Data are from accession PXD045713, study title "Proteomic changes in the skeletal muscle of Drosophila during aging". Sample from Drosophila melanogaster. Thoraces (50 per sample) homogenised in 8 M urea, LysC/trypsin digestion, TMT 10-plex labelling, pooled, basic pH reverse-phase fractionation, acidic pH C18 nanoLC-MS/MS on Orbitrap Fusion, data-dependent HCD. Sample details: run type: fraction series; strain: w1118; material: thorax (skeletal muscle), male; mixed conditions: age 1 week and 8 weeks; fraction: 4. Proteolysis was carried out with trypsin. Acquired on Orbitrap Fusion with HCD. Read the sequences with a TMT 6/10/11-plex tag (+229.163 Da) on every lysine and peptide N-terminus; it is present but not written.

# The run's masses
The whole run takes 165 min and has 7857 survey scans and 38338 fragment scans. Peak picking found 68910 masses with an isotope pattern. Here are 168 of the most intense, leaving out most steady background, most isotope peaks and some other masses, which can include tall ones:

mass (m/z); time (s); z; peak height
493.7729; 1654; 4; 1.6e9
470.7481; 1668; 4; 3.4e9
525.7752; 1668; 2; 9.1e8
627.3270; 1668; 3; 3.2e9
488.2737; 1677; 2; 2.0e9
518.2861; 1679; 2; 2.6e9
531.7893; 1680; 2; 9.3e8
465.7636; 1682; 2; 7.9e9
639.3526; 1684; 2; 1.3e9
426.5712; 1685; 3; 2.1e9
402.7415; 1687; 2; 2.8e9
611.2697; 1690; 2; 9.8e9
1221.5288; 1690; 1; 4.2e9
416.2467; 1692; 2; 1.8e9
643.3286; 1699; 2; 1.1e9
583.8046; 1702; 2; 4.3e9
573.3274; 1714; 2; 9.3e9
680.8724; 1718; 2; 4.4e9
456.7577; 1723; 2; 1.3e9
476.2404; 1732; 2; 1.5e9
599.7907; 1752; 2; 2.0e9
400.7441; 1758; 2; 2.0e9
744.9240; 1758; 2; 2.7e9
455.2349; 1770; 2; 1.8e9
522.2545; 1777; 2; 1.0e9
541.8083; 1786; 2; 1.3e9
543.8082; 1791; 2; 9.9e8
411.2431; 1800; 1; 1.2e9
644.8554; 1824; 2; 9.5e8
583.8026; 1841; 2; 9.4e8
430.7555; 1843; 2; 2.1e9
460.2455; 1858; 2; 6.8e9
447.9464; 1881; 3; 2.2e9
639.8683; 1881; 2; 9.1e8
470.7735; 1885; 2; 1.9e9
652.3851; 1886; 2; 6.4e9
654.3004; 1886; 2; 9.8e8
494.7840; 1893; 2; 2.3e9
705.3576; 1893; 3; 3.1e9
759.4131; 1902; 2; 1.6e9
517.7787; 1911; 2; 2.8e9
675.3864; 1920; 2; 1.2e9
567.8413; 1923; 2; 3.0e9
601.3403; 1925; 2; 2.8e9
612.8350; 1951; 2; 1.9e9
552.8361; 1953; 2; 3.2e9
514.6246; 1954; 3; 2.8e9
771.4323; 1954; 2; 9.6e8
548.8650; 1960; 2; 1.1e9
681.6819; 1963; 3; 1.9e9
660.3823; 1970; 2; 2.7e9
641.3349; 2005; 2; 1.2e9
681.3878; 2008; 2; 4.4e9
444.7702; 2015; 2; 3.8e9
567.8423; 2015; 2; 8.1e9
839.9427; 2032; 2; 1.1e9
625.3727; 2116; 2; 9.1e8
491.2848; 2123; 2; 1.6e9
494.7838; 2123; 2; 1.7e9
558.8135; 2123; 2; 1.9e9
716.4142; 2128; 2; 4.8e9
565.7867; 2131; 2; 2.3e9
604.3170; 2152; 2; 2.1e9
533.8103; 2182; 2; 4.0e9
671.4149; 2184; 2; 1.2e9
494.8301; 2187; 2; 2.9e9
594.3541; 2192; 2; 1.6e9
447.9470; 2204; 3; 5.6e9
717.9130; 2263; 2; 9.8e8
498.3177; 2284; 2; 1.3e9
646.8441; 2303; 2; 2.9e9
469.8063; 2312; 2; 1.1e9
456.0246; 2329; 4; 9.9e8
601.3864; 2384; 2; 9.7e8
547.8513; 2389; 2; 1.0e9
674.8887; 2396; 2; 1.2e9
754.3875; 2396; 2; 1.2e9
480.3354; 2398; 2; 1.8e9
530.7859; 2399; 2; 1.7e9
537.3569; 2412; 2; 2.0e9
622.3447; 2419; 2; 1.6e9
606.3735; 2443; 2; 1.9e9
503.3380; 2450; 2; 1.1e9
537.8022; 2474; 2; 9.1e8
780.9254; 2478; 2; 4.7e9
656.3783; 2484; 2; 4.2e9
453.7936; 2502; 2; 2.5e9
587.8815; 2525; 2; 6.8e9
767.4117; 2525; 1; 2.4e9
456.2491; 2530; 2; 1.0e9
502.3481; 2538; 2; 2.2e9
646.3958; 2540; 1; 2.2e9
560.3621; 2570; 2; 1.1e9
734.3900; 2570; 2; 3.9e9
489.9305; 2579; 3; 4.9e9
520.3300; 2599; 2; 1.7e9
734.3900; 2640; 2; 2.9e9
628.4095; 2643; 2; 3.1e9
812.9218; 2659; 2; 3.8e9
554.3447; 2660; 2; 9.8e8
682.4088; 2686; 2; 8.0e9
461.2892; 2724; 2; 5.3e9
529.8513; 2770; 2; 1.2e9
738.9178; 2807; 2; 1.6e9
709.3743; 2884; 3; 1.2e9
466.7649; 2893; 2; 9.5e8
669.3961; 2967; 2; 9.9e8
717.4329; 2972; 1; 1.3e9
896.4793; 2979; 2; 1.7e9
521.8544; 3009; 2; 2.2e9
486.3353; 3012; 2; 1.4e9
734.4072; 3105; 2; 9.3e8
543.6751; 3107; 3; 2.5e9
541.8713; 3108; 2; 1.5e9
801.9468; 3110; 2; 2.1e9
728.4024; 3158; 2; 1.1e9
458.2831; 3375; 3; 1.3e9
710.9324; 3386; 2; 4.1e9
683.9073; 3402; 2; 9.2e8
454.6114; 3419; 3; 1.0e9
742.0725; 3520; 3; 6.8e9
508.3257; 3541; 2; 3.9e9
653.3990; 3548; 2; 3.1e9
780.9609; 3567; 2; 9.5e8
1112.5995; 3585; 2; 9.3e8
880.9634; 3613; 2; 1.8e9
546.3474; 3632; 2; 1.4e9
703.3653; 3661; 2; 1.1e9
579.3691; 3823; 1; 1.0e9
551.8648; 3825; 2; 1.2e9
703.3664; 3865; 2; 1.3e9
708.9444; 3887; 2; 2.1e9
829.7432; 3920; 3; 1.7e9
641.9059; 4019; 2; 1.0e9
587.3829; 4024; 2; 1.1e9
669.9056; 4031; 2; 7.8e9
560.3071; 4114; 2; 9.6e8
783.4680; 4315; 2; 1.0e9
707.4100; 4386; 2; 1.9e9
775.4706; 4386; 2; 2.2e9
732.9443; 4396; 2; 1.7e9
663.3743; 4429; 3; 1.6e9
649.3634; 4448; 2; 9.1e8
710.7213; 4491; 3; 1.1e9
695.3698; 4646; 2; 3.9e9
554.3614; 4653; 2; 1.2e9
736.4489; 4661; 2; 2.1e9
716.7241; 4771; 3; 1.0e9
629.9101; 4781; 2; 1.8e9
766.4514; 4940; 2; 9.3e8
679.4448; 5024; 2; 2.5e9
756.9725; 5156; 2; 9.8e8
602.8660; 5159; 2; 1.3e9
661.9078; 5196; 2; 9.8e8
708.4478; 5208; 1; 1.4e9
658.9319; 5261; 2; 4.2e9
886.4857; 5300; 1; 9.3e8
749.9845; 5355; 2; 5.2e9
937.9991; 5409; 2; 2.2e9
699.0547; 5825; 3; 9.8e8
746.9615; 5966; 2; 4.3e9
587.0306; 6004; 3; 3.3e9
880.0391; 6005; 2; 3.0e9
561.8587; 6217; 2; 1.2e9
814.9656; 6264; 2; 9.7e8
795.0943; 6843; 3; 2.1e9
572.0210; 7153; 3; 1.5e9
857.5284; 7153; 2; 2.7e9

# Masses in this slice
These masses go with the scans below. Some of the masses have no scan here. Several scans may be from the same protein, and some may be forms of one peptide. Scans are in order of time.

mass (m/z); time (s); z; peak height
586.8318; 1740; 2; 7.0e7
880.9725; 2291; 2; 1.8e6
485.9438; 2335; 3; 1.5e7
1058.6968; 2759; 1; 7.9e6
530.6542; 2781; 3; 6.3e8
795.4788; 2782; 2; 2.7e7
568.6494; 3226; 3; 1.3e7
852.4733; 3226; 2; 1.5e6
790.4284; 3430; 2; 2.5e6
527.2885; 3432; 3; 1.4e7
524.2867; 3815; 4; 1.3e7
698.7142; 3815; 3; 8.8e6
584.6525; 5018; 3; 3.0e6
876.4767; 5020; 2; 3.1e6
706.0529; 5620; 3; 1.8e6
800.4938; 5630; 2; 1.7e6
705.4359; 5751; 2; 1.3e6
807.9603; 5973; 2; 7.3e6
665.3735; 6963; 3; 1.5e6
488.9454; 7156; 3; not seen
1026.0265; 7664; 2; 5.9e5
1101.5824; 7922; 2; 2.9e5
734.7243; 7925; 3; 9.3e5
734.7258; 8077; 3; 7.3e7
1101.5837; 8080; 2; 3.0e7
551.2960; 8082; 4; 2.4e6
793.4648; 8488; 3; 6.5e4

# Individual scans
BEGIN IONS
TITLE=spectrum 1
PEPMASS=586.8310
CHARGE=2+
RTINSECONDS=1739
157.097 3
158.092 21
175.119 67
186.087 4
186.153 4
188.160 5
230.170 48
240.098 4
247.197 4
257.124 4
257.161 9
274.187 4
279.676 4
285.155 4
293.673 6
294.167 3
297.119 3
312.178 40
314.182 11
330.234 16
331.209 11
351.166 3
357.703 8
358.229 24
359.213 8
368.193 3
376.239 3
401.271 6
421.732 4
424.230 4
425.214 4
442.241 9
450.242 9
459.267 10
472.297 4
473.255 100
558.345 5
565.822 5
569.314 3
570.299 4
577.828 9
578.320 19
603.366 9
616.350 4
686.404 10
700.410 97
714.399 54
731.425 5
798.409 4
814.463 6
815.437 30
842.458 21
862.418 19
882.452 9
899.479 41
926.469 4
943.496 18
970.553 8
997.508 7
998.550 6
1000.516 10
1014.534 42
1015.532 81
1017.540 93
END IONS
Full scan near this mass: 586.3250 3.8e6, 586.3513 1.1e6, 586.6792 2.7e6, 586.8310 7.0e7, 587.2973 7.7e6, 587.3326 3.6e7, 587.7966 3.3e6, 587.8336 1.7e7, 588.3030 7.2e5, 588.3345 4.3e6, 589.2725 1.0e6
Peptide matches:
1. QDLQQGVR - 0.99
From: Isoform 2 of Protein couch potato (cpo, Q01617-6)
Assigned peaks: 473.255: b2 | 700.410: y6 | 175.119: y1 | 714.399: b4 | 230.170: whole tag | 899.479: b6 | 815.437: y7 | 358.229: b1 | 158.092: y1-NH3 | 842.458: b5 | 578.320: parent-NH3 2+ | 330.234: a1 | 314.182: y3-NH3 | 331.209: y3 | 686.404: a4 | 459.267: y4 | 577.828: parent-H2O 2+ | 257.161: y2-NH3 | 442.241: y4-NH3 | 882.452: b6-NH3 | 970.553: a7 | 814.463: a5 | 998.550: b7 | 558.345: a3 | 798.409: y7-NH3 | 570.299: y5-NH3 | 285.155: int QGV | 257.124: int QQ | 186.087: int QG | 274.187: y2 | 569.314: b3-NH3 | 294.167: y5 2+ | 157.097: int GV

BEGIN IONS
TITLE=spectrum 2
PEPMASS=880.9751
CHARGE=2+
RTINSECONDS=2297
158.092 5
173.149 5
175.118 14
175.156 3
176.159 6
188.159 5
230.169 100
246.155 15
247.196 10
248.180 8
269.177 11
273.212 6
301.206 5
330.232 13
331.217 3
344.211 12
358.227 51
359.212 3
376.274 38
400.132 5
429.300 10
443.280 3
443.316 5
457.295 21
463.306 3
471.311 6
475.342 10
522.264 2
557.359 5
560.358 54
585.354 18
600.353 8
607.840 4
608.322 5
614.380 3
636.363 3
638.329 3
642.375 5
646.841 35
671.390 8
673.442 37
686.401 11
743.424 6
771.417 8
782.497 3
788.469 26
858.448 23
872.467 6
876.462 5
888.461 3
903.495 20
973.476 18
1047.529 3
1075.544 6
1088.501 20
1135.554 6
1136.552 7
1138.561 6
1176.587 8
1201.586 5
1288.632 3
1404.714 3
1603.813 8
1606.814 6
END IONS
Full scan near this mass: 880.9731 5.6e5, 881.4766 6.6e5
Peptide matches:
1. QVQTGDDDLPSK - 0.99
From: RE41485p (Dmel\CG17032, Q9VUV8)
Assigned peaks: 230.169: whole tag | 560.358: y3 | 358.227: b1 | 376.274: y1 | 673.442: y4 | 788.469: y5 | 858.448: b6 | 457.295: b2 | 1088.501: b8 | 903.495: y6 | 973.476: b7 | 585.354: b3 | 330.232: a1 | 686.401: b4 | 429.300: a2 | 1176.587: y9 | 743.424: b5 | 872.467: parent-NH3 2+ | 1075.544: y8 | 557.359: a3 | 1201.586: b9 | 463.306: y2

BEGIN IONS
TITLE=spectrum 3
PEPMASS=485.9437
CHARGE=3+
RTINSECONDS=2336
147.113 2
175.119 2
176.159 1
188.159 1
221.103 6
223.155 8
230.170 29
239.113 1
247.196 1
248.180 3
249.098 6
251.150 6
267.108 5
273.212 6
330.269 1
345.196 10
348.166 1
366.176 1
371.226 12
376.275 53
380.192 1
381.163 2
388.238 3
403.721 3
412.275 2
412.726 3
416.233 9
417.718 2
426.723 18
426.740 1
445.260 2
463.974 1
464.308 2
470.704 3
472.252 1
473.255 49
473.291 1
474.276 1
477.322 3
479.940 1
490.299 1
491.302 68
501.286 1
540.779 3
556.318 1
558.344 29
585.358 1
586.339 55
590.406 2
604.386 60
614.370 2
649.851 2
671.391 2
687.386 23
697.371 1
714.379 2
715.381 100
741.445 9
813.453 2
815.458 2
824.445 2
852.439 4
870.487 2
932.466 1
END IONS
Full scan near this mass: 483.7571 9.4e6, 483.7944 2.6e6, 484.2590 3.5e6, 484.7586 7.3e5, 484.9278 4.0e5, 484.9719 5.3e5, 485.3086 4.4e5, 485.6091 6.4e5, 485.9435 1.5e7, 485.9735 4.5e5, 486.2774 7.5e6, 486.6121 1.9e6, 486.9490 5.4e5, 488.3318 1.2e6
Peptide matches:
1. DAGLEHLDK - 0.99
From: Histone PARylation factor 1-like (CG1218, Q9VNI3)
Assigned peaks: 715.381: b5 | 491.302: y2 | 604.386: y3 | 586.339: b4 | 376.275: y1 | 473.255: b3 | 558.344: a4 | 230.170: whole tag | 687.386: a5 | 426.723: b6 2+ | 371.226: y4 2+ | 345.196: b1 | 416.233: b2 | 741.445: y4 | 223.155: int HL-CO | 249.098: int EH-H2O | 251.150: int HL | 267.108: int EH | 852.439: b6 | 540.779: b8 2+ | 388.238: a2 | 824.445: a6 | 445.260: a3 | 870.487: y5 | 417.718: b6-H2O 2+ | 556.318: y8 2+ | 366.176: int HLD | 426.740: y5-H2O 2+ | 697.371: b5-H2O | 239.113: int EH-CO | 473.291: y2-H2O | 380.192: int LEH | 479.940: parent-H2O 3+ | 474.276: y2-NH3

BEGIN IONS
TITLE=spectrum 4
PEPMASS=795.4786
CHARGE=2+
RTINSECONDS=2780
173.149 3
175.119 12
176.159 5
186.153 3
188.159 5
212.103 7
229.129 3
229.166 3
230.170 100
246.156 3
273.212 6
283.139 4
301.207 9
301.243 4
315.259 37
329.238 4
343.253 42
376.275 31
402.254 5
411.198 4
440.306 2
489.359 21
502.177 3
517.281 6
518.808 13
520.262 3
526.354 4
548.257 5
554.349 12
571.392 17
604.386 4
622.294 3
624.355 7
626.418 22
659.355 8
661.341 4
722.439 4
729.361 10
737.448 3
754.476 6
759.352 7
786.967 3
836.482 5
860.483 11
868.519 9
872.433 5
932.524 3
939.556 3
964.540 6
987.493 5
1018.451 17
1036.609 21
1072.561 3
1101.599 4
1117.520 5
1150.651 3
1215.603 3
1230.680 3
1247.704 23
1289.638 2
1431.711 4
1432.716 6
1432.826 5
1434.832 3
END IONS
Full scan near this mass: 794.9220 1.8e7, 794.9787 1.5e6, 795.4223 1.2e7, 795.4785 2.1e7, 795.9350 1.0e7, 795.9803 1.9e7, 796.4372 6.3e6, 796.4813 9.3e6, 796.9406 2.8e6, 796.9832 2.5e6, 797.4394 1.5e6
Peptide matches:
1. LPNPANQHLK - 0.99
From: Chitinase-like protein Idgf4 (Idgf4, Q9W303)
Assigned peaks: 230.170: whole tag | 343.253: b1 | 315.259: a1 | 376.275: y1 | 1247.704: y9 | 626.418: y3 | 489.359: y2 | 1036.609: y7 | 518.808: y7 2+ | 554.349: b3 | 868.519: y5 | 212.103: int PN | 624.355: y9 2+ | 964.540: b7 | 754.476: y4 | 836.482: b6 | 548.257: int PANQH | 1101.599: b8 | 526.354: a3 | 661.341: int PANQHL | 411.198: int PANQ | 283.139: int NPA | 722.439: b5 | 737.448: y4-NH3 | 939.556: y6 | 622.294: int PNPANQ | 1230.680: y9-NH3 | 786.967: parent-NH3 2+ | 1150.651: y8 | 440.306: b2

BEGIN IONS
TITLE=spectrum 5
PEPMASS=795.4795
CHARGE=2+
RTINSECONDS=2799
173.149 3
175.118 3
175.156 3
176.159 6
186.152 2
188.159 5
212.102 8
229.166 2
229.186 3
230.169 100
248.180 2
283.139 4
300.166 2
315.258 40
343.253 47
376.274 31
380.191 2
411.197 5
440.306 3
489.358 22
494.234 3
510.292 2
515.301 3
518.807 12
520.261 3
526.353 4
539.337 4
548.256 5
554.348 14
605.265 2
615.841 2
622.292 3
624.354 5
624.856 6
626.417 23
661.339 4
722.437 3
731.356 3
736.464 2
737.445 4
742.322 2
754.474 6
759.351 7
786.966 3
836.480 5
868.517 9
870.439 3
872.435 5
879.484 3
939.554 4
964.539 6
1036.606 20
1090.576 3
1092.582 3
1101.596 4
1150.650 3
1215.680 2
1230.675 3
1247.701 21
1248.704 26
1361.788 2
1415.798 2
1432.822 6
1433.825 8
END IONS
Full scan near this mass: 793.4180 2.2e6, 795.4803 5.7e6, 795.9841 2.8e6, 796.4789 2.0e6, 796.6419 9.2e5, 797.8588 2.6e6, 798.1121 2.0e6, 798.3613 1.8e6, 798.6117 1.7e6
The same precursor as scan 4 and at about the same time. Recurring here: that scan's y4, y5, y6, y7, y7 2+, y8, y9 and y9 2+.
Peptide matches:
1. LPNPANQHLK - 0.99
From: Chitinase-like protein Idgf4 (Idgf4, Q9W303)
Assigned peaks: 230.169: whole tag | 343.253: b1 | 315.258: a1 | 376.274: y1 | 1248.704: y9 isotope | 626.417: y3 | 489.358: y2 | 1247.701: y9 | 1036.606: y7 | 554.348: b3 | 518.807: y7 2+ | 868.517: y5 | 212.102: int PN | 964.539: b7 | 624.856: y9 2+ isotope | 754.474: y4 | 624.354: y9 2+ | 548.256: int PANQH | 411.197: int PANQ | 836.480: b6 | 1101.596: b8 | 283.139: int NPA | 661.339: int PANQHL | 526.353: a3 | 737.445: y4-NH3 | 939.554: y6 | 1230.675: y9-NH3 | 722.437: b5 | 622.292: int PNPANQ | 440.306: b2 | 786.966: parent-NH3 2+ | 1150.650: y8 | 494.234: int PNPAN | 736.464: y4-H2O | 380.191: int PNPA | 510.292: y7-NH3 2+ | 615.841: y9-NH3 2+

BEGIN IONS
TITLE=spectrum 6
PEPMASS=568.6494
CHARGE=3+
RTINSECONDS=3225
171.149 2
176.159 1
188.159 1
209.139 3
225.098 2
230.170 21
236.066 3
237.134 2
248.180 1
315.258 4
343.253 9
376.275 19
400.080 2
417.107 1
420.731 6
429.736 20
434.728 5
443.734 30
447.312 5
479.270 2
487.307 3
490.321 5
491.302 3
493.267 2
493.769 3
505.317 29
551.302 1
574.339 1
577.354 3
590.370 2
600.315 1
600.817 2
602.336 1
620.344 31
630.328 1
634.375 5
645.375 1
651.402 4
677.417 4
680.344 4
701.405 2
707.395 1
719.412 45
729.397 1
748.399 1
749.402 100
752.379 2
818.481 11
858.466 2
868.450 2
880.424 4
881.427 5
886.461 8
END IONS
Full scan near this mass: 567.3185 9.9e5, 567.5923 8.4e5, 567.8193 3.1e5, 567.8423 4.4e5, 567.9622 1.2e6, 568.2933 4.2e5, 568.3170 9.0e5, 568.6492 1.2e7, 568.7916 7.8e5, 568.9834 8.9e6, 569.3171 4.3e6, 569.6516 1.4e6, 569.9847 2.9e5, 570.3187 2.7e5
Peptide matches:
1. IFSGDHVVDEK - 0.99
From: Chitinase-like protein Idgf4 (Idgf4, Q9W303)
Assigned peaks: 749.402: b5 | 719.412: y4 | 620.344: y3 | 443.734: b6 2+ | 505.317: y2 | 230.170: whole tag | 376.275: y1 | 818.481: y5 | 343.253: b1 | 886.461: b6 | 634.375: b4 | 434.728: b6-H2O 2+ | 490.321: b2 | 315.258: a1 | 577.354: b3 | 487.307: y2-H2O | 209.139: int HV-CO | 858.466: a6 | 493.267: b7 2+ | 868.450: b6-H2O | 237.134: int HV | 701.405: y4-H2O | 602.336: y3-H2O | 600.315: b9 2+

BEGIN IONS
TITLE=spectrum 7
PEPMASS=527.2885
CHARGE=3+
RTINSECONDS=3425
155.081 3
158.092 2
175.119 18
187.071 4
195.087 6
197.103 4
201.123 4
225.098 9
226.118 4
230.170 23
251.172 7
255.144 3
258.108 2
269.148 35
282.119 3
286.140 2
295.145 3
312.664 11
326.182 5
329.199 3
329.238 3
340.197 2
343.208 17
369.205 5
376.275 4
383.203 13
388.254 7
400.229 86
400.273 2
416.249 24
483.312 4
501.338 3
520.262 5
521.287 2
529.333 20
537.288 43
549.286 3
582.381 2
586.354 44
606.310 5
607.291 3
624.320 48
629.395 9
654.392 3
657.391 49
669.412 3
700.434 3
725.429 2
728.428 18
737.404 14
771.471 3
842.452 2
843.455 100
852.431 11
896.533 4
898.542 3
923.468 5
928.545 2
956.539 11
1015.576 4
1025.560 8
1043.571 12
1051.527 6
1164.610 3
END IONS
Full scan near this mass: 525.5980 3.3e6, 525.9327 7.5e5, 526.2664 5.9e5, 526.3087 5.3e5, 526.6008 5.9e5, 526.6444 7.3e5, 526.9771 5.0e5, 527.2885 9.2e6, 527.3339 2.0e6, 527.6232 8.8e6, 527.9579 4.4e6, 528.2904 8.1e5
Peptide matches:
1. WLGAADLSHGPAR - 0.99
From: Protein MEMO1 (dMEMO, Q9VG04)
Assigned peaks: 843.455: b6 | 400.229: y4 | 657.391: b4 | 624.320: y6 | 586.354: b3 | 537.288: y5 | 269.148: y5 2+ | 416.249: b1 | 230.170: whole tag | 529.333: b2 | 728.428: b5 | 175.119: y1 | 343.208: y3 | 737.404: y7 | 383.203: y4-NH3 | 1043.571: b8 | 312.664: y6 2+ | 956.539: b7 | 852.431: y8 | 629.395: a4 | 225.098: int SH | 1025.560: b8-H2O | 388.254: a1 | 1051.527: y11 | 195.087: int HG | 520.262: y5-NH3 | 369.205: y7 2+ | 326.182: y3-NH3 | 923.468: y9 | 606.310: y6-H2O | 201.123: int LS | 187.071: int AD | 197.103: int SH-CO | 226.118: int GPA | 1015.576: a8 | 155.081: int GP | 1164.610: y12 | 501.338: a2 | 700.434: a5 | 282.119: int SHG | 607.291: y6-NH3 | 258.108: int AAD | 158.092: y1-NH3 | 928.545: a7 | 521.287: parent-H2O 3+

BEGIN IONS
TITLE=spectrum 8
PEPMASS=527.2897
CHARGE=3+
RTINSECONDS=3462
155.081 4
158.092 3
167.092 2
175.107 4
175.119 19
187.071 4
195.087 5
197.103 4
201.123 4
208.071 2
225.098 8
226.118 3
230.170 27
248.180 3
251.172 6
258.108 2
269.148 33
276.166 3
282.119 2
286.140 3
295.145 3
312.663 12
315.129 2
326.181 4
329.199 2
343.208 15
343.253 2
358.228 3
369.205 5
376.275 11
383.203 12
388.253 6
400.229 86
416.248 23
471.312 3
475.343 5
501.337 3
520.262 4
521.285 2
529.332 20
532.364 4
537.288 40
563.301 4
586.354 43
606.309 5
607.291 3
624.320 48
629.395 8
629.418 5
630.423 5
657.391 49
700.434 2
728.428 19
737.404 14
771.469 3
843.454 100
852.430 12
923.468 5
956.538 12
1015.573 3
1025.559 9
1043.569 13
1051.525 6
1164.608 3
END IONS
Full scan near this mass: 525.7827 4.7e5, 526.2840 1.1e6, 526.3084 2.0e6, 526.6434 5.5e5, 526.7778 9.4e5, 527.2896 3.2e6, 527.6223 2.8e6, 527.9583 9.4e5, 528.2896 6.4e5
The same precursor as scan 7. Shared peaks include scan 7's y6, y6 2+, y7, y7 2+, y8, y9, y11 and y12.
Peptide matches:
1. WLGAADLSHGPAR - 0.99
From: Protein MEMO1 (dMEMO, Q9VG04)
Assigned peaks: 843.454: b6 | 400.229: y4 | 657.391: b4 | 624.320: y6 | 586.354: b3 | 537.288: y5 | 269.148: y5 2+ | 230.170: whole tag | 416.248: b1 | 529.332: b2 | 175.119: y1 | 728.428: b5 | 343.208: y3 | 737.404: y7 | 1043.569: b8 | 956.538: b7 | 312.663: y6 2+ | 383.203: y4-NH3 | 852.430: y8 | 1025.559: b8-H2O | 225.098: int SH | 629.395: a4 | 1051.525: y11 | 388.253: a1 | 923.468: y9 | 195.087: int HG | 606.309: y6-H2O | 369.205: y7 2+ | 520.262: y5-NH3 | 155.081: int GP | 201.123: int LS | 326.181: y3-NH3 | 187.071: int AD | 197.103: int SH-CO | 1164.608: y12 | 1015.573: a8 | 607.291: y6-NH3 | 226.118: int GPA | 501.337: a2 | 158.092: y1-NH3 | 258.108: int AAD | 282.119: int SHG | 315.129: int GAAD | 521.285: parent-H2O 3+ | 700.434: a5 | 167.092: int HG-CO

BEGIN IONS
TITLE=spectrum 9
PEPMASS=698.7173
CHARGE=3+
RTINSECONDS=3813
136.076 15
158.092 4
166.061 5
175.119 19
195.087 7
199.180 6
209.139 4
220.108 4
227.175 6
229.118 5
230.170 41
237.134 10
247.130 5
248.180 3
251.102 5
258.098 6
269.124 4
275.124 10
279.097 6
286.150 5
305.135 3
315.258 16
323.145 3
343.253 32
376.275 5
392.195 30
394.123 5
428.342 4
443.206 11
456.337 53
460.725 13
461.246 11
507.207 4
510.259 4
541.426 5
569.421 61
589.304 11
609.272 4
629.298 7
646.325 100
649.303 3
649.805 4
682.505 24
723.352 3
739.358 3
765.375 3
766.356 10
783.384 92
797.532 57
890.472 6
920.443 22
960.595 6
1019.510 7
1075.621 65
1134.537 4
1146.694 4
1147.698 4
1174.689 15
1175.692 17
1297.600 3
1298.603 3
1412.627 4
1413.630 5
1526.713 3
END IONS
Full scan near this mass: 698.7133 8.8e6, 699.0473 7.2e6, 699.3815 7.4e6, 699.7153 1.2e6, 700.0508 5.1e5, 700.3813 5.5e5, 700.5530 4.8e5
Peptide matches:
1. ILIIDYDVHHGQGTQR - 0.90
From: Protein deacetylase HDAC6 (HDAC6, M9PJN5)
Assigned peaks: 646.325: y6 | 783.384: y7 | 1075.621: b7 | 569.421: b3 | 797.532: b5 | 456.337: b2 | 230.170: whole tag | 343.253: b1 | 392.195: y7 2+ | 682.505: b4 | 920.443: y8 | 175.119: y1 | 1175.692: b8 isotope | 315.258: a1 | 1174.689: b8 | 136.076: imm. Y | 460.725: y8 2+ | 589.304: y5 | 461.246: y4 | 275.124: int HH | 237.134: int VH | 766.356: y7-NH3 | 629.298: y6-NH3 | 195.087: int HG | 1019.510: y9 | 279.097: int DY | 199.180: int LI-CO | 227.175: int LI | 960.595: b6 | 394.123: int DYD | 541.426: a3 | 286.150: y2-NH3 | 247.130: int HH-CO | 251.102: int DY-CO | 229.118: int ID | 1413.630: y12 isotope | 510.259: y9 2+ | 209.139: int VH-CO | 1147.698: a8 isotope | 1134.537: y10 | 1146.694: a8 | 507.207: int IDYD | 1412.627: y12 | 158.092: y1-NH3 | 428.342: a2 | 649.805: y11 2+ isotope | 1298.603: y11 isotope | 1297.600: y11 | 649.303: y11 2+ | 765.375: y7-H2O | 323.145: int HGQ

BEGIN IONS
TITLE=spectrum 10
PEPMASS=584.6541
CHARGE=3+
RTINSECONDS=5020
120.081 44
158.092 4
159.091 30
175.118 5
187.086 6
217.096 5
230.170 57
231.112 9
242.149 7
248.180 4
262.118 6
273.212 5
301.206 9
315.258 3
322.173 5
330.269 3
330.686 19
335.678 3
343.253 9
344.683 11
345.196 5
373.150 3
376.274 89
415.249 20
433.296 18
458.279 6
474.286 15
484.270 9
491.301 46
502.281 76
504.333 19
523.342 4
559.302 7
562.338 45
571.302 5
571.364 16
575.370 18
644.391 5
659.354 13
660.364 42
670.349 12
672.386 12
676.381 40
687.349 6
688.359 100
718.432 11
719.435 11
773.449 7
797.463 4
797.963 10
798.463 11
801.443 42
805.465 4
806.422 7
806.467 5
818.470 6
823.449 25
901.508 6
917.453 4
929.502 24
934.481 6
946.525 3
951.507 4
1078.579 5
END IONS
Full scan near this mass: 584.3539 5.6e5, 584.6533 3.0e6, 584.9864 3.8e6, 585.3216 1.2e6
Peptide matches:
1. ANSWLQFNADK - 0.99
From: Dystroglycan 1 (Dg, A0A0C4DHF6)
Assigned peaks: 688.359: b4 | 376.274: y1 | 502.281: b3 | 230.170: whole tag | 491.301: y2 | 562.338: y3 | 120.081: imm. F | 801.443: b5 | 660.364: a4 | 676.381: y4 | 159.091: imm. W | 823.449: y5 | 929.502: b6 | 415.249: b2 | 474.286: a3 | 659.354: y4-NH3 | 670.349: b4-H2O | 484.270: b3-H2O | 301.206: b1 | 806.422: y5-NH3 | 773.449: a5 | 242.149: int LQ | 262.118: int FN | 934.481: y6-NH3 | 901.508: a6 | 273.212: a1 | 951.507: y6

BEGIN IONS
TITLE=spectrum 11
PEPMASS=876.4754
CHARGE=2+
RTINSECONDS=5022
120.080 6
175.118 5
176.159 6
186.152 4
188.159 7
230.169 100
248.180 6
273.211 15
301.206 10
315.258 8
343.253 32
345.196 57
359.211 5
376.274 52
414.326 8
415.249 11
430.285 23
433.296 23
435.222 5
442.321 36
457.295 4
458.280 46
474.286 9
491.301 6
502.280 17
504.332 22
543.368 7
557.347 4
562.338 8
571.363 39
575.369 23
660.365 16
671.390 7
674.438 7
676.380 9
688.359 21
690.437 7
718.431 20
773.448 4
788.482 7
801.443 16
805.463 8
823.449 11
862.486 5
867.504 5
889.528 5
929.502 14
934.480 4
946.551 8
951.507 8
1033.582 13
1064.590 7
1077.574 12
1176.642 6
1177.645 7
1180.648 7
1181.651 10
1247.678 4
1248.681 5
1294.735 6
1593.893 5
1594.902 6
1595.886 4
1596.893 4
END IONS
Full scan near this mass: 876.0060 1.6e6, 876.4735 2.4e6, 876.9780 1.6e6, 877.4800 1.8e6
The same neutral mass as scan 10, in a different charge state and at about the same time. Shared peaks include scan 10's b5, b6, y1, y2, y3, y4, y5 and y6.
Peptide matches:
1. ANSWLQFNADK - 0.99
From: Dystroglycan 1 (Dg, A0A0C4DHF6)
Assigned peaks: 230.169: whole tag | 376.274: y1 | 688.359: b4 | 502.280: b3 | 660.365: a4 | 801.443: b5 | 273.211: a1 | 929.502: b6 | 823.449: y5 | 415.249: b2 | 301.206: b1 | 474.286: a3 | 676.380: y4 | 951.507: y6 | 562.338: y3 | 1064.590: y7 | 491.301: y2 | 120.080: imm. F | 934.480: y6-NH3 | 773.448: a5

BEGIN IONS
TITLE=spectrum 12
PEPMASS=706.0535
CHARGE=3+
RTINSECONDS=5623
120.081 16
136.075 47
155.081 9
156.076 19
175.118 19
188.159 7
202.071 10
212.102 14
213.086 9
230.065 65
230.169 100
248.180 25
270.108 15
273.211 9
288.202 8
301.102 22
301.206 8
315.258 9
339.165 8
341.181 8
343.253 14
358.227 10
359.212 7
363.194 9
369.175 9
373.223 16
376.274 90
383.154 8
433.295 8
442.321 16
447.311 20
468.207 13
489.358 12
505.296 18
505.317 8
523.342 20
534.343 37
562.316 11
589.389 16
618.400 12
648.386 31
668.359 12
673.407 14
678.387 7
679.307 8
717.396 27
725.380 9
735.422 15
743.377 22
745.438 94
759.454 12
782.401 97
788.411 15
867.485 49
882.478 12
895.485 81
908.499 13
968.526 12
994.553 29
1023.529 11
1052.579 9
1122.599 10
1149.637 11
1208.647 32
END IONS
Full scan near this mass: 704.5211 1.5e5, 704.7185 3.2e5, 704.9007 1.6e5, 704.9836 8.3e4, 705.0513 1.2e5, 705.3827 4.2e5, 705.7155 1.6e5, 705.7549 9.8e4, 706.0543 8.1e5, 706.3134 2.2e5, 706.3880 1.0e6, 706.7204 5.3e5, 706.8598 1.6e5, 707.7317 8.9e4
Peptide matches:
1. AGFYGGLVVDYPNSAK - 0.99
From: 18S rRNA (guanine-N(7))-methyltransferase (Dmel\CG10903, Q9VHW6)
Assigned peaks: 230.169: whole tag | 782.401: b6 | 745.438: y5 | 376.274: y1 | 895.485: b7 | 867.485: a7 | 136.075: imm. Y | 534.343: y3 | 1208.647: b10 | 648.386: y4 | 994.553: b8 | 447.311: y2 | 505.296: b3 | 373.223: y5 2+ | 120.081: imm. F | 212.102: int PN | 908.499: y6 | 668.359: b4 | 1023.529: y7 | 1122.599: y8 | 358.227: b2 | 725.380: b5 | 273.211: a1 | 301.206: b1

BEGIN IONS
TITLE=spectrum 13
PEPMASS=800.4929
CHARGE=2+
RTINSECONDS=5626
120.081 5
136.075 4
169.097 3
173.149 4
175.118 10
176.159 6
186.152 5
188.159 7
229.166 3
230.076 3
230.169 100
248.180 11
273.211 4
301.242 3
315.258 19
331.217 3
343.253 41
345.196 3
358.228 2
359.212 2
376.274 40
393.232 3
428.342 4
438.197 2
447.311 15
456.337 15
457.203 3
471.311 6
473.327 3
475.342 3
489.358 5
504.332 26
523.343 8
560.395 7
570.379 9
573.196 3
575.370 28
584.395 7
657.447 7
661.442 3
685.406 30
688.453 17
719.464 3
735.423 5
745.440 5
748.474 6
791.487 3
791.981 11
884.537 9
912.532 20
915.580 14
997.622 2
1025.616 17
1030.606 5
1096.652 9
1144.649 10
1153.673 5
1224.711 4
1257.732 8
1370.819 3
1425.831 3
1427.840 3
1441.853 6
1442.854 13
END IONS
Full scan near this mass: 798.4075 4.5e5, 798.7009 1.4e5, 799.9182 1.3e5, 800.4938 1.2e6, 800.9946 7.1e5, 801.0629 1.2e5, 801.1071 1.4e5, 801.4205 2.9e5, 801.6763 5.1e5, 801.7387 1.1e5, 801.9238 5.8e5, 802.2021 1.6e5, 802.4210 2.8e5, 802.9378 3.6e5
Peptide matches:
1. LINDNLLAGAK - 0.99
From: Ubiquitin-protein ligase E3B (NM_140022.1, Q9VSS9)
Assigned peaks: 230.169: whole tag | 343.253: b1 | 376.274: y1 | 685.406: b4 | 575.370: y4 | 504.332: y3 | 912.532: b6 | 315.258: a1 | 1025.616: b7 | 688.453: y5 | 447.311: y2 | 456.337: b2 | 915.580: y7 | 791.981: parent-NH3 2+ | 1144.649: y9 | 1096.652: b8 | 570.379: b3 | 884.537: a6 | 1257.732: y10 | 1030.606: y8 | 1153.673: b9 | 428.342: a2 | 1224.711: b10 | 457.203: int INDN | 230.076: int ND | 791.487: parent-H2O 2+ | 997.622: a7

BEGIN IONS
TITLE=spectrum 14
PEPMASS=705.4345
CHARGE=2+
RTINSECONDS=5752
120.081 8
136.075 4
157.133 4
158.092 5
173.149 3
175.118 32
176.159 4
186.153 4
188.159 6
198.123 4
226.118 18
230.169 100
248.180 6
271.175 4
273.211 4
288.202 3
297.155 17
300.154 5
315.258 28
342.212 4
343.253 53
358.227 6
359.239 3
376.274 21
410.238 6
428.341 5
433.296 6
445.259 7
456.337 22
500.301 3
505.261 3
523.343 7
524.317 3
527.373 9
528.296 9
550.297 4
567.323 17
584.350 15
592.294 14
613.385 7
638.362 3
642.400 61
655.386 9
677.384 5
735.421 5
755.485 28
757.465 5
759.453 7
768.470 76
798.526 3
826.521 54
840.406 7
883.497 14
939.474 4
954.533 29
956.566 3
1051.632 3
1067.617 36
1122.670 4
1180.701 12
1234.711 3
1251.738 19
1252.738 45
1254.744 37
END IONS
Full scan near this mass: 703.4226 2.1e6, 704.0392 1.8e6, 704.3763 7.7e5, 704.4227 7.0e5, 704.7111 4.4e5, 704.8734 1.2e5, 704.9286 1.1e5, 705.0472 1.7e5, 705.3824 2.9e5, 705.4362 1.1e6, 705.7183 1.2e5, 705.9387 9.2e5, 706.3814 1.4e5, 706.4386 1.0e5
Peptide matches:
1. LIADLAPQAIR - 0.99
From: Flap endonuclease 1 (Fen1, Q7K7A9)
Assigned peaks: 230.169: whole tag | 768.470: y7 | 642.400: b4 | 826.521: b6 | 343.253: b1 | 1067.617: y10 | 175.118: y1 | 954.533: y9 | 755.485: b5 | 315.258: a1 | 456.337: b2 | 226.118: int PQ | 567.323: y5-NH3 | 297.155: int APQ | 584.350: y5 | 883.497: y8 | 527.373: b3 | 655.386: y6 | 410.238: int LAPQ | 158.092: y1-NH3 | 428.341: a2 | 300.154: int IAD | 271.175: y2-NH3 | 1122.670: b9 | 342.212: y3-NH3 | 198.123: int PQ-CO | 359.239: y3 | 1051.632: b8 | 638.362: y6-NH3 | 288.202: y2 | 798.526: a6

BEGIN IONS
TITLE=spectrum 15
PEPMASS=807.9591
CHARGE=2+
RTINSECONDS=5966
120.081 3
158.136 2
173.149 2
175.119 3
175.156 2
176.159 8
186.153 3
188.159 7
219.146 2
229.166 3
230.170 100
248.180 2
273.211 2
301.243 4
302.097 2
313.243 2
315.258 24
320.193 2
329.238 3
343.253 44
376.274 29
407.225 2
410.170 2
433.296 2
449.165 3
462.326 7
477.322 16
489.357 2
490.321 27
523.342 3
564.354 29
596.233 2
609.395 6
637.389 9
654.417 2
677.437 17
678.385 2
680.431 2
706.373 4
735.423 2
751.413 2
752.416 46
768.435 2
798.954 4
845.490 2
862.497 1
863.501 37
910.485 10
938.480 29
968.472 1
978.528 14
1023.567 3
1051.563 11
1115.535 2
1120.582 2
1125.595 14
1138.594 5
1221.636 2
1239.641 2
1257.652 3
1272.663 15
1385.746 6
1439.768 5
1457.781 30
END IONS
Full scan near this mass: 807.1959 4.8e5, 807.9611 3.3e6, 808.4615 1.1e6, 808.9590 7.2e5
Peptide matches:
1. LFFDGEISTK - 0.99
From: IP21465p (CG34051-RA, B3DNJ3)
Assigned peaks: 230.170: whole tag | 752.416: b4 | 343.253: b1 | 863.501: y6 | 938.480: b6 | 564.354: y3 | 376.274: y1 | 490.321: b2 | 315.258: a1 | 677.437: y4 | 477.322: y2 | 1272.663: y9 | 978.528: y7 | 1125.595: y8 | 1051.563: b7 | 910.485: a6 | 637.389: b3 | 462.326: a2 | 609.395: a3 | 1138.594: b8 | 798.954: parent-H2O 2+ | 1023.567: a7 | 120.081: imm. F | 449.165: int FDGE | 1120.582: b8-H2O | 1221.636: b9-H2O | 302.097: int DGE | 845.490: y6-H2O | 1239.641: b9 | 410.170: int FFD

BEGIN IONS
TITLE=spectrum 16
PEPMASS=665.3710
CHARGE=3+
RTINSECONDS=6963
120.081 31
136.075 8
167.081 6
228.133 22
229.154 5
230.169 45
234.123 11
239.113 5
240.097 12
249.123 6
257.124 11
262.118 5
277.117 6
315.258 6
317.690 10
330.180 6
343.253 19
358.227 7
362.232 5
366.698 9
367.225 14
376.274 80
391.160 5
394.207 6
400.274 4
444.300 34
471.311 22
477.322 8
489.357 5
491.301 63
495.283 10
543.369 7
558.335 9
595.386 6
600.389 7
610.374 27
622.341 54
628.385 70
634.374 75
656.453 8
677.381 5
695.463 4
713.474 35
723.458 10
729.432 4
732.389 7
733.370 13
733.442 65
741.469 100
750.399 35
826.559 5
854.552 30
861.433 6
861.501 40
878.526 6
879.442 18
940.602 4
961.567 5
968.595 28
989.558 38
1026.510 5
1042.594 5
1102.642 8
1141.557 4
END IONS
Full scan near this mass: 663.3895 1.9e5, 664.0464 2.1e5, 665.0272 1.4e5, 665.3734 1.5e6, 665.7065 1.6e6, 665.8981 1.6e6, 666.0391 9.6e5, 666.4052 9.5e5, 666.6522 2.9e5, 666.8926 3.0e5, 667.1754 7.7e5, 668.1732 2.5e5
Peptide matches:
1. ITPSILNFEQMDK - 0.99
From: Phosphoserine aminotransferase (Psat, Q9VAN0)
Assigned peaks: 741.469: b5 | 376.274: y1 | 628.385: b4 | 491.301: y2 | 622.341: y3 | 230.169: whole tag | 713.474: a5 | 750.399: y4 | 444.300: b2 | 120.081: imm. F | 854.552: b6 | 968.595: b7 | 610.374: b4-H2O | 228.133: int LN | 343.253: b1 | 879.442: y5 | 733.370: y4-NH3 | 234.123: int NF-CO | 723.458: b5-H2O | 366.698: y4-H2O 2+ | 732.389: y4-H2O | 600.389: a4 | 315.258: a1 | 861.433: y5-H2O | 277.117: int FE | 249.123: int FE-CO | 262.118: int NF | 826.559: a6 | 391.160: int NFE | 1026.510: y6 | 940.602: a7

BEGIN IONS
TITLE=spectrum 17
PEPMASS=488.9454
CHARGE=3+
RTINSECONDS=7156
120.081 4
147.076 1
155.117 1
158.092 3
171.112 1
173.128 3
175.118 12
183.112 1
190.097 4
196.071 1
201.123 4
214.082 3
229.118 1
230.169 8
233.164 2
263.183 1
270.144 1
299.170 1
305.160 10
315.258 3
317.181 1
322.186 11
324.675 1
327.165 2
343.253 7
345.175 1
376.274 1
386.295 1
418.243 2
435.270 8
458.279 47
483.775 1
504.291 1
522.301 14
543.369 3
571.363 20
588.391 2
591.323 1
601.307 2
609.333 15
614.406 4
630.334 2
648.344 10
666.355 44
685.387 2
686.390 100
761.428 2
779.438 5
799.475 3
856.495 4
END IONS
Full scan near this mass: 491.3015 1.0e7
Peptide matches:
1. LDLDLGSSLFR - 0.99
From: Chitinase-like protein Idgf4 (Idgf4, Q9W303)
Assigned peaks: 686.390: b4 | 458.279: b2 | 666.355: y6 | 571.363: b3 | 609.333: y5 | 522.301: y4 | 175.118: y1 | 322.186: y2 | 305.160: y2-NH3 | 648.344: y6-H2O | 230.169: whole tag | 435.270: y3 | 343.253: b1 | 779.438: y7 | 201.123: int SL | 120.081: imm. F | 856.495: b6 | 158.092: y1-NH3 | 173.128: int SL-CO | 543.369: a3 | 799.475: b5 | 315.258: a1 | 418.243: y3-NH3 | 761.428: y7-H2O | 324.675: y6-H2O 2+ | 345.175: int LGSS | 229.118: int DL | 591.323: y5-H2O | 171.112: int LG | 183.112: int SL-H2O | 504.291: y4-H2O

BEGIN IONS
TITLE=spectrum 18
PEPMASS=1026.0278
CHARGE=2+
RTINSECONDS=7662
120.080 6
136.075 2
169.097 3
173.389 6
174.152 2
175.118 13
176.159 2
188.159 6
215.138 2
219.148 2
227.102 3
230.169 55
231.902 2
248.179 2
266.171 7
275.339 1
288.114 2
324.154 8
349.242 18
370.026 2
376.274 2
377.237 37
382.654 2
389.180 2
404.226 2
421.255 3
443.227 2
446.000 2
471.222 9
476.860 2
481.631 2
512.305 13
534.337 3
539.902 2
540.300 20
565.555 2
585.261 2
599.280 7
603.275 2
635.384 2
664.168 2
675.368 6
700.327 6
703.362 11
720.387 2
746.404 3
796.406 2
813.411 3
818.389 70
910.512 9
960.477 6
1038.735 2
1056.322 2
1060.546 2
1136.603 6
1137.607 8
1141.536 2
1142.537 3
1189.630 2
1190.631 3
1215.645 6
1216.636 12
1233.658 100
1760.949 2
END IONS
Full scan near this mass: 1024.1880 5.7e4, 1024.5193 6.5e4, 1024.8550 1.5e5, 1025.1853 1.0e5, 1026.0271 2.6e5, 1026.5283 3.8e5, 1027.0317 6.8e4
Peptide matches:
1. FYYDPPEFQTIFVR - 0.99
From: Histone PARylation factor 1-like (CG1218, Q9VNI3)
Assigned peaks: 1233.658: y10 | 818.389: b4 | 230.169: whole tag | 377.237: b1 | 540.300: b2 | 349.242: a1 | 512.305: a2 | 175.118: y1 | 1216.636: y10-NH3 | 703.362: b3 | 910.512: y7 | 471.222: int PPEF | 324.154: int PPE | 599.280: int PPEFQ | 1215.645: y10-H2O | 120.080: imm. F | 675.368: a3 | 700.327: int PPEFQT | 1136.603: y9 | 534.337: y4 | 421.255: y3 | 227.102: int PE | 1141.536: b7 | 404.226: y3-NH3 | 635.384: y5 | 603.275: int PEFQT | 215.138: int TI | 136.075: imm. Y

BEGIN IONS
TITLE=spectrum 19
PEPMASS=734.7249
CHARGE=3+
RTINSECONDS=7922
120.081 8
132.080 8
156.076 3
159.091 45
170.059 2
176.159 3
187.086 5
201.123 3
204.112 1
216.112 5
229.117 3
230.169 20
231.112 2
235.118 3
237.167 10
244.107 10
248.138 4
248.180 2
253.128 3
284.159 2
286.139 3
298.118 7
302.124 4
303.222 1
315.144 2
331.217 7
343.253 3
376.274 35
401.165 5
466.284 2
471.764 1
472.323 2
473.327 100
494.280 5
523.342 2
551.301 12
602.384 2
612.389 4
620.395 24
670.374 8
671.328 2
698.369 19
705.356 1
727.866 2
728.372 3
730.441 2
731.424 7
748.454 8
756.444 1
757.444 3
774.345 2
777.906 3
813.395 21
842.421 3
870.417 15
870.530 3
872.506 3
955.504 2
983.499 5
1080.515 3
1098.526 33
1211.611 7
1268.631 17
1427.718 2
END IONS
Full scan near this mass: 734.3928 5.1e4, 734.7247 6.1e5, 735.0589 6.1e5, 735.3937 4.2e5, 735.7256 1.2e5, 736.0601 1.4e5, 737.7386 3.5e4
Peptide matches:
1. TYGFDGLDLGWQFPK - 0.95
From: Chitinase-like protein Idgf4 (Idgf4, Q9W303)
Assigned peaks: 473.327: y2 | 159.091: imm. W | 376.274: y1 | 1098.526: b8 | 620.395: y3 | 813.395: b5 | 230.169: whole tag | 698.369: b4 | 1268.631: b10 | 870.417: b6 | 551.301: b3 | 244.107: int GW | 237.167: y2 2+ | 120.081: imm. F | 748.454: y4 | 670.374: a4 | 731.424: y4-NH3 | 331.217: b1 | 1211.611: b9 | 216.112: int GW-CO | 401.165: int DGLD | 494.280: b2 | 983.499: b7 | 229.117: int LD | 201.123: int LD-CO | 1080.515: b8-H2O | 286.139: int DGL | 842.421: a6 | 602.384: y3-H2O | 730.441: y4-H2O | 955.504: a7 | 315.144: int WQ | 466.284: a2 | 303.222: a1

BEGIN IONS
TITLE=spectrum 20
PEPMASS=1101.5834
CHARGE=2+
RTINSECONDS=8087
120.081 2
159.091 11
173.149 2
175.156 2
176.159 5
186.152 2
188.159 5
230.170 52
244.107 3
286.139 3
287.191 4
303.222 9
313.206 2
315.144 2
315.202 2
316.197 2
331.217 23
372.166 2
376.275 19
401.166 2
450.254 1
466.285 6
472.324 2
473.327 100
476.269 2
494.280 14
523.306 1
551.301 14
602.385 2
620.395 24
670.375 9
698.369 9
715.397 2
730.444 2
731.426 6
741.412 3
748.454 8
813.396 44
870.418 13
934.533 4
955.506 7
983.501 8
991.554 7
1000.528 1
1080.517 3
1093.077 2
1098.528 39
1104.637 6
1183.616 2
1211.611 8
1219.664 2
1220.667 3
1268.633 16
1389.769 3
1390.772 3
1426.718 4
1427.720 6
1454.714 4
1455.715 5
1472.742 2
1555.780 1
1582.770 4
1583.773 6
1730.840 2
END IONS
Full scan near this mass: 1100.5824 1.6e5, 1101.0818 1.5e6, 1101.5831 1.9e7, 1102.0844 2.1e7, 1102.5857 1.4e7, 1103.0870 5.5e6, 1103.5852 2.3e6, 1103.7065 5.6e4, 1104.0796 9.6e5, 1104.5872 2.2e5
Same neutral mass as scan 19, at another charge, but 3 min later. Shared peaks include that scan's b7, b8, b9, b10, y1, y2, y3 and y4.
Peptide matches:
1. TYGFDGLDLGWQFPK - 0.99
From: Chitinase-like protein Idgf4 (Idgf4, Q9W303)
Assigned peaks: 473.327: y2 | 230.170: whole tag | 813.396: b5 | 1098.528: b8 | 620.395: y3 | 331.217: b1 | 376.275: y1 | 1268.633: b10 | 551.301: b3 | 494.280: b2 | 870.418: b6 | 159.091: imm. W | 303.222: a1 | 698.369: b4 | 670.375: a4 | 748.454: y4 | 983.501: b7 | 1211.611: b9 | 991.554: y6 | 955.506: a7 | 731.426: y4-NH3 | 1104.637: y7 | 466.285: a2 | 1583.773: b12 isotope | 1427.720: a11 isotope | 1455.715: b11 isotope | 1426.718: a11 | 1454.714: b11 | 934.533: y5 | 1582.770: b12 | 1390.772: y10 isotope | 244.107: int GW | 1389.769: y10 | 1080.517: b8-H2O | 286.139: int DGL | 1220.667: y8 isotope | 476.269: b2-H2O | 372.166: int GWQ | 1219.664: y8 | 730.444: y4-H2O | 602.385: y3-H2O | 315.144: int WQ | 120.081: imm. F | 401.166: int DGLD | 1093.077: parent-NH3 2+ | 1183.616: a9 | 523.306: a3

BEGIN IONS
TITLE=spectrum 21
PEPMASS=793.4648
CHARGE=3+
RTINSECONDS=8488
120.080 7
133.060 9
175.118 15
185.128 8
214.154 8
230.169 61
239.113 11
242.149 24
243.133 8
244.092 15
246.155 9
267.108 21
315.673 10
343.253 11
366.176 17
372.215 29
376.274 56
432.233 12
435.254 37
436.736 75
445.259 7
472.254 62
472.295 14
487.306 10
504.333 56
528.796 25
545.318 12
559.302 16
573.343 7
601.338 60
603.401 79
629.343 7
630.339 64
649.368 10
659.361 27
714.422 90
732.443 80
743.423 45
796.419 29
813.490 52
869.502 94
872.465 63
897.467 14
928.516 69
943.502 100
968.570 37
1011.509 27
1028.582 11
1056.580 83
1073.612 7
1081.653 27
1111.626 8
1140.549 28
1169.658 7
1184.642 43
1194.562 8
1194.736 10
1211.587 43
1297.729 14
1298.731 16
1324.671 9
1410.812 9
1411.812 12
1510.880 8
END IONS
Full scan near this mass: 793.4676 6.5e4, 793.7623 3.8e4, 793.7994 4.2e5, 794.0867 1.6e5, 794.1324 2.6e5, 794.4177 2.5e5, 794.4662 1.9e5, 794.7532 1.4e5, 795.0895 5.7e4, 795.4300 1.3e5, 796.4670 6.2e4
Peptide matches:
1. NTNALEALQILVHEVQK - 0.99
From: IP21465p (CG34051-RA, B3DNJ3)
Assigned peaks: 943.502: b7 | 869.502: y5 | 1056.580: b8 | 732.443: y4 | 603.401: y3 | 630.339: b4 | 872.465: b6 | 230.169: whole tag | 504.333: y2 | 376.274: y1 | 743.423: b5 | 1184.642: b9 | 435.254: y5 2+ | 968.570: y6 | 1081.653: y7 | 242.149: int LQ | 267.108: int HE | 366.176: int VHE | 559.302: b3 | 1298.731: b10 isotope | 1297.729: b10 | 1411.812: b11 isotope | 239.113: int HE-CO | 1194.736: y8 | 487.306: y2-NH3 | 1410.812: b11 | 214.154: int LQ-CO | 243.133: int LE | 185.128: int AL | 445.259: b2
Probably co-isolated: LEELVDQLAENTHNLWAR/3 at m/z 794.09, with 175.118: y1 | 246.155: y2 | 432.233: y3 | 472.295: b2 | 545.318: y4 | 601.338: b3 | 659.361: y5 | 714.422: b4 | 796.419: y6 | 813.490: b5 | 897.467: y7 | 928.516: b6 | 1011.509: y8 | 1140.549: y9 | 1169.658: b8 | 1211.587: y10 | 1324.671: y11

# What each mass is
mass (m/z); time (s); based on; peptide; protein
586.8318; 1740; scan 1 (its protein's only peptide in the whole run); QDLQQGVR; cpo (rests on one peptide)
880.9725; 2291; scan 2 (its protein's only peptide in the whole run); QVQTGDDDLPSK; RE41485p (Q9VUV8) (rests on one peptide)
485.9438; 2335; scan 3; DAGLEHLDK; CG1218
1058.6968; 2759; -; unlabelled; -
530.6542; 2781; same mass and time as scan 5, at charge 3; LPNPANQHLK; Idgf4
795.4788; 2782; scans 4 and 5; LPNPANQHLK; Idgf4
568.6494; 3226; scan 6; IFSGDHVVDEK; Idgf4
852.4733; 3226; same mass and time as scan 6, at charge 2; IFSGDHVVDEK; Idgf4
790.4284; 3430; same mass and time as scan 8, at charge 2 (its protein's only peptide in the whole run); WLGAADLSHGPAR; dMEMO (rests on one peptide)
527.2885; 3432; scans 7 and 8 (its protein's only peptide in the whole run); WLGAADLSHGPAR; dMEMO (rests on one peptide)
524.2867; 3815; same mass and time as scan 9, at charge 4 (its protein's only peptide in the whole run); ILIIDYDVHHGQGTQR; HDAC6 (rests on one peptide)
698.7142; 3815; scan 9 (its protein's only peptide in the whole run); ILIIDYDVHHGQGTQR; HDAC6 (rests on one peptide)
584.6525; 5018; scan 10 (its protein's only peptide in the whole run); ANSWLQFNADK; Dystroglycan 1 (A0A0C4DHF6) (rests on one peptide)
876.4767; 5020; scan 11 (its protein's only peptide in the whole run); ANSWLQFNADK; Dystroglycan 1 (A0A0C4DHF6) (rests on one peptide)
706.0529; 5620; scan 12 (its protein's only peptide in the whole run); AGFYGGLVVDYPNSAK; 18S rRNA (guanine-N(7))-methyltransferase (Q9VHW6) (rests on one peptide)
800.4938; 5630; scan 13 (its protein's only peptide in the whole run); LINDNLLAGAK; Ubiquitin-protein ligase E3B (Q9VSS9) (rests on one peptide)
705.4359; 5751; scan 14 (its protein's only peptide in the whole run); LIADLAPQAIR; Fen1 (rests on one peptide)
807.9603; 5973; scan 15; LFFDGEISTK; IP21465p (B3DNJ3)
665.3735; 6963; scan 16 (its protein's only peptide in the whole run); ITPSILNFEQMDK; Psat (rests on one peptide)
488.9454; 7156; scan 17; LDLDLGSSLFR; Idgf4
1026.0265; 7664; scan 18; FYYDPPEFQTIFVR; CG1218
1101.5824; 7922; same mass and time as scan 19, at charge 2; TYGFDGLDLGWQFPK; Idgf4
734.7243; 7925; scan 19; TYGFDGLDLGWQFPK; Idgf4
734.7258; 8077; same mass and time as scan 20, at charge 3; TYGFDGLDLGWQFPK; Idgf4
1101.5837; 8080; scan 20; TYGFDGLDLGWQFPK; Idgf4
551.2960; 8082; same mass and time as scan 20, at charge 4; TYGFDGLDLGWQFPK; Idgf4
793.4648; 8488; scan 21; NTNALEALQILVHEVQK; IP21465p (B3DNJ3)

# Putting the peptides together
- Scans 3 and 18: 2 peptides of Histone PARylation factor 1-like (CG1218, Q9VNI3). These scans cover residues 165-173 and 207-220 of its 449 residues.
- Scans 4, 5, 6, 17, 19 and 20: 4 peptides of Chitinase-like protein Idgf4 (Idgf4, Q9W303). These scans cover residues 80-90, 145-159, 179-189 and 346-355 of its 442 residues.
- Scans 15 and 21: 2 peptides of IP21465p (CG34051-RA, B3DNJ3). These scans cover residues 129-138 and 193-209 of its 224 residues.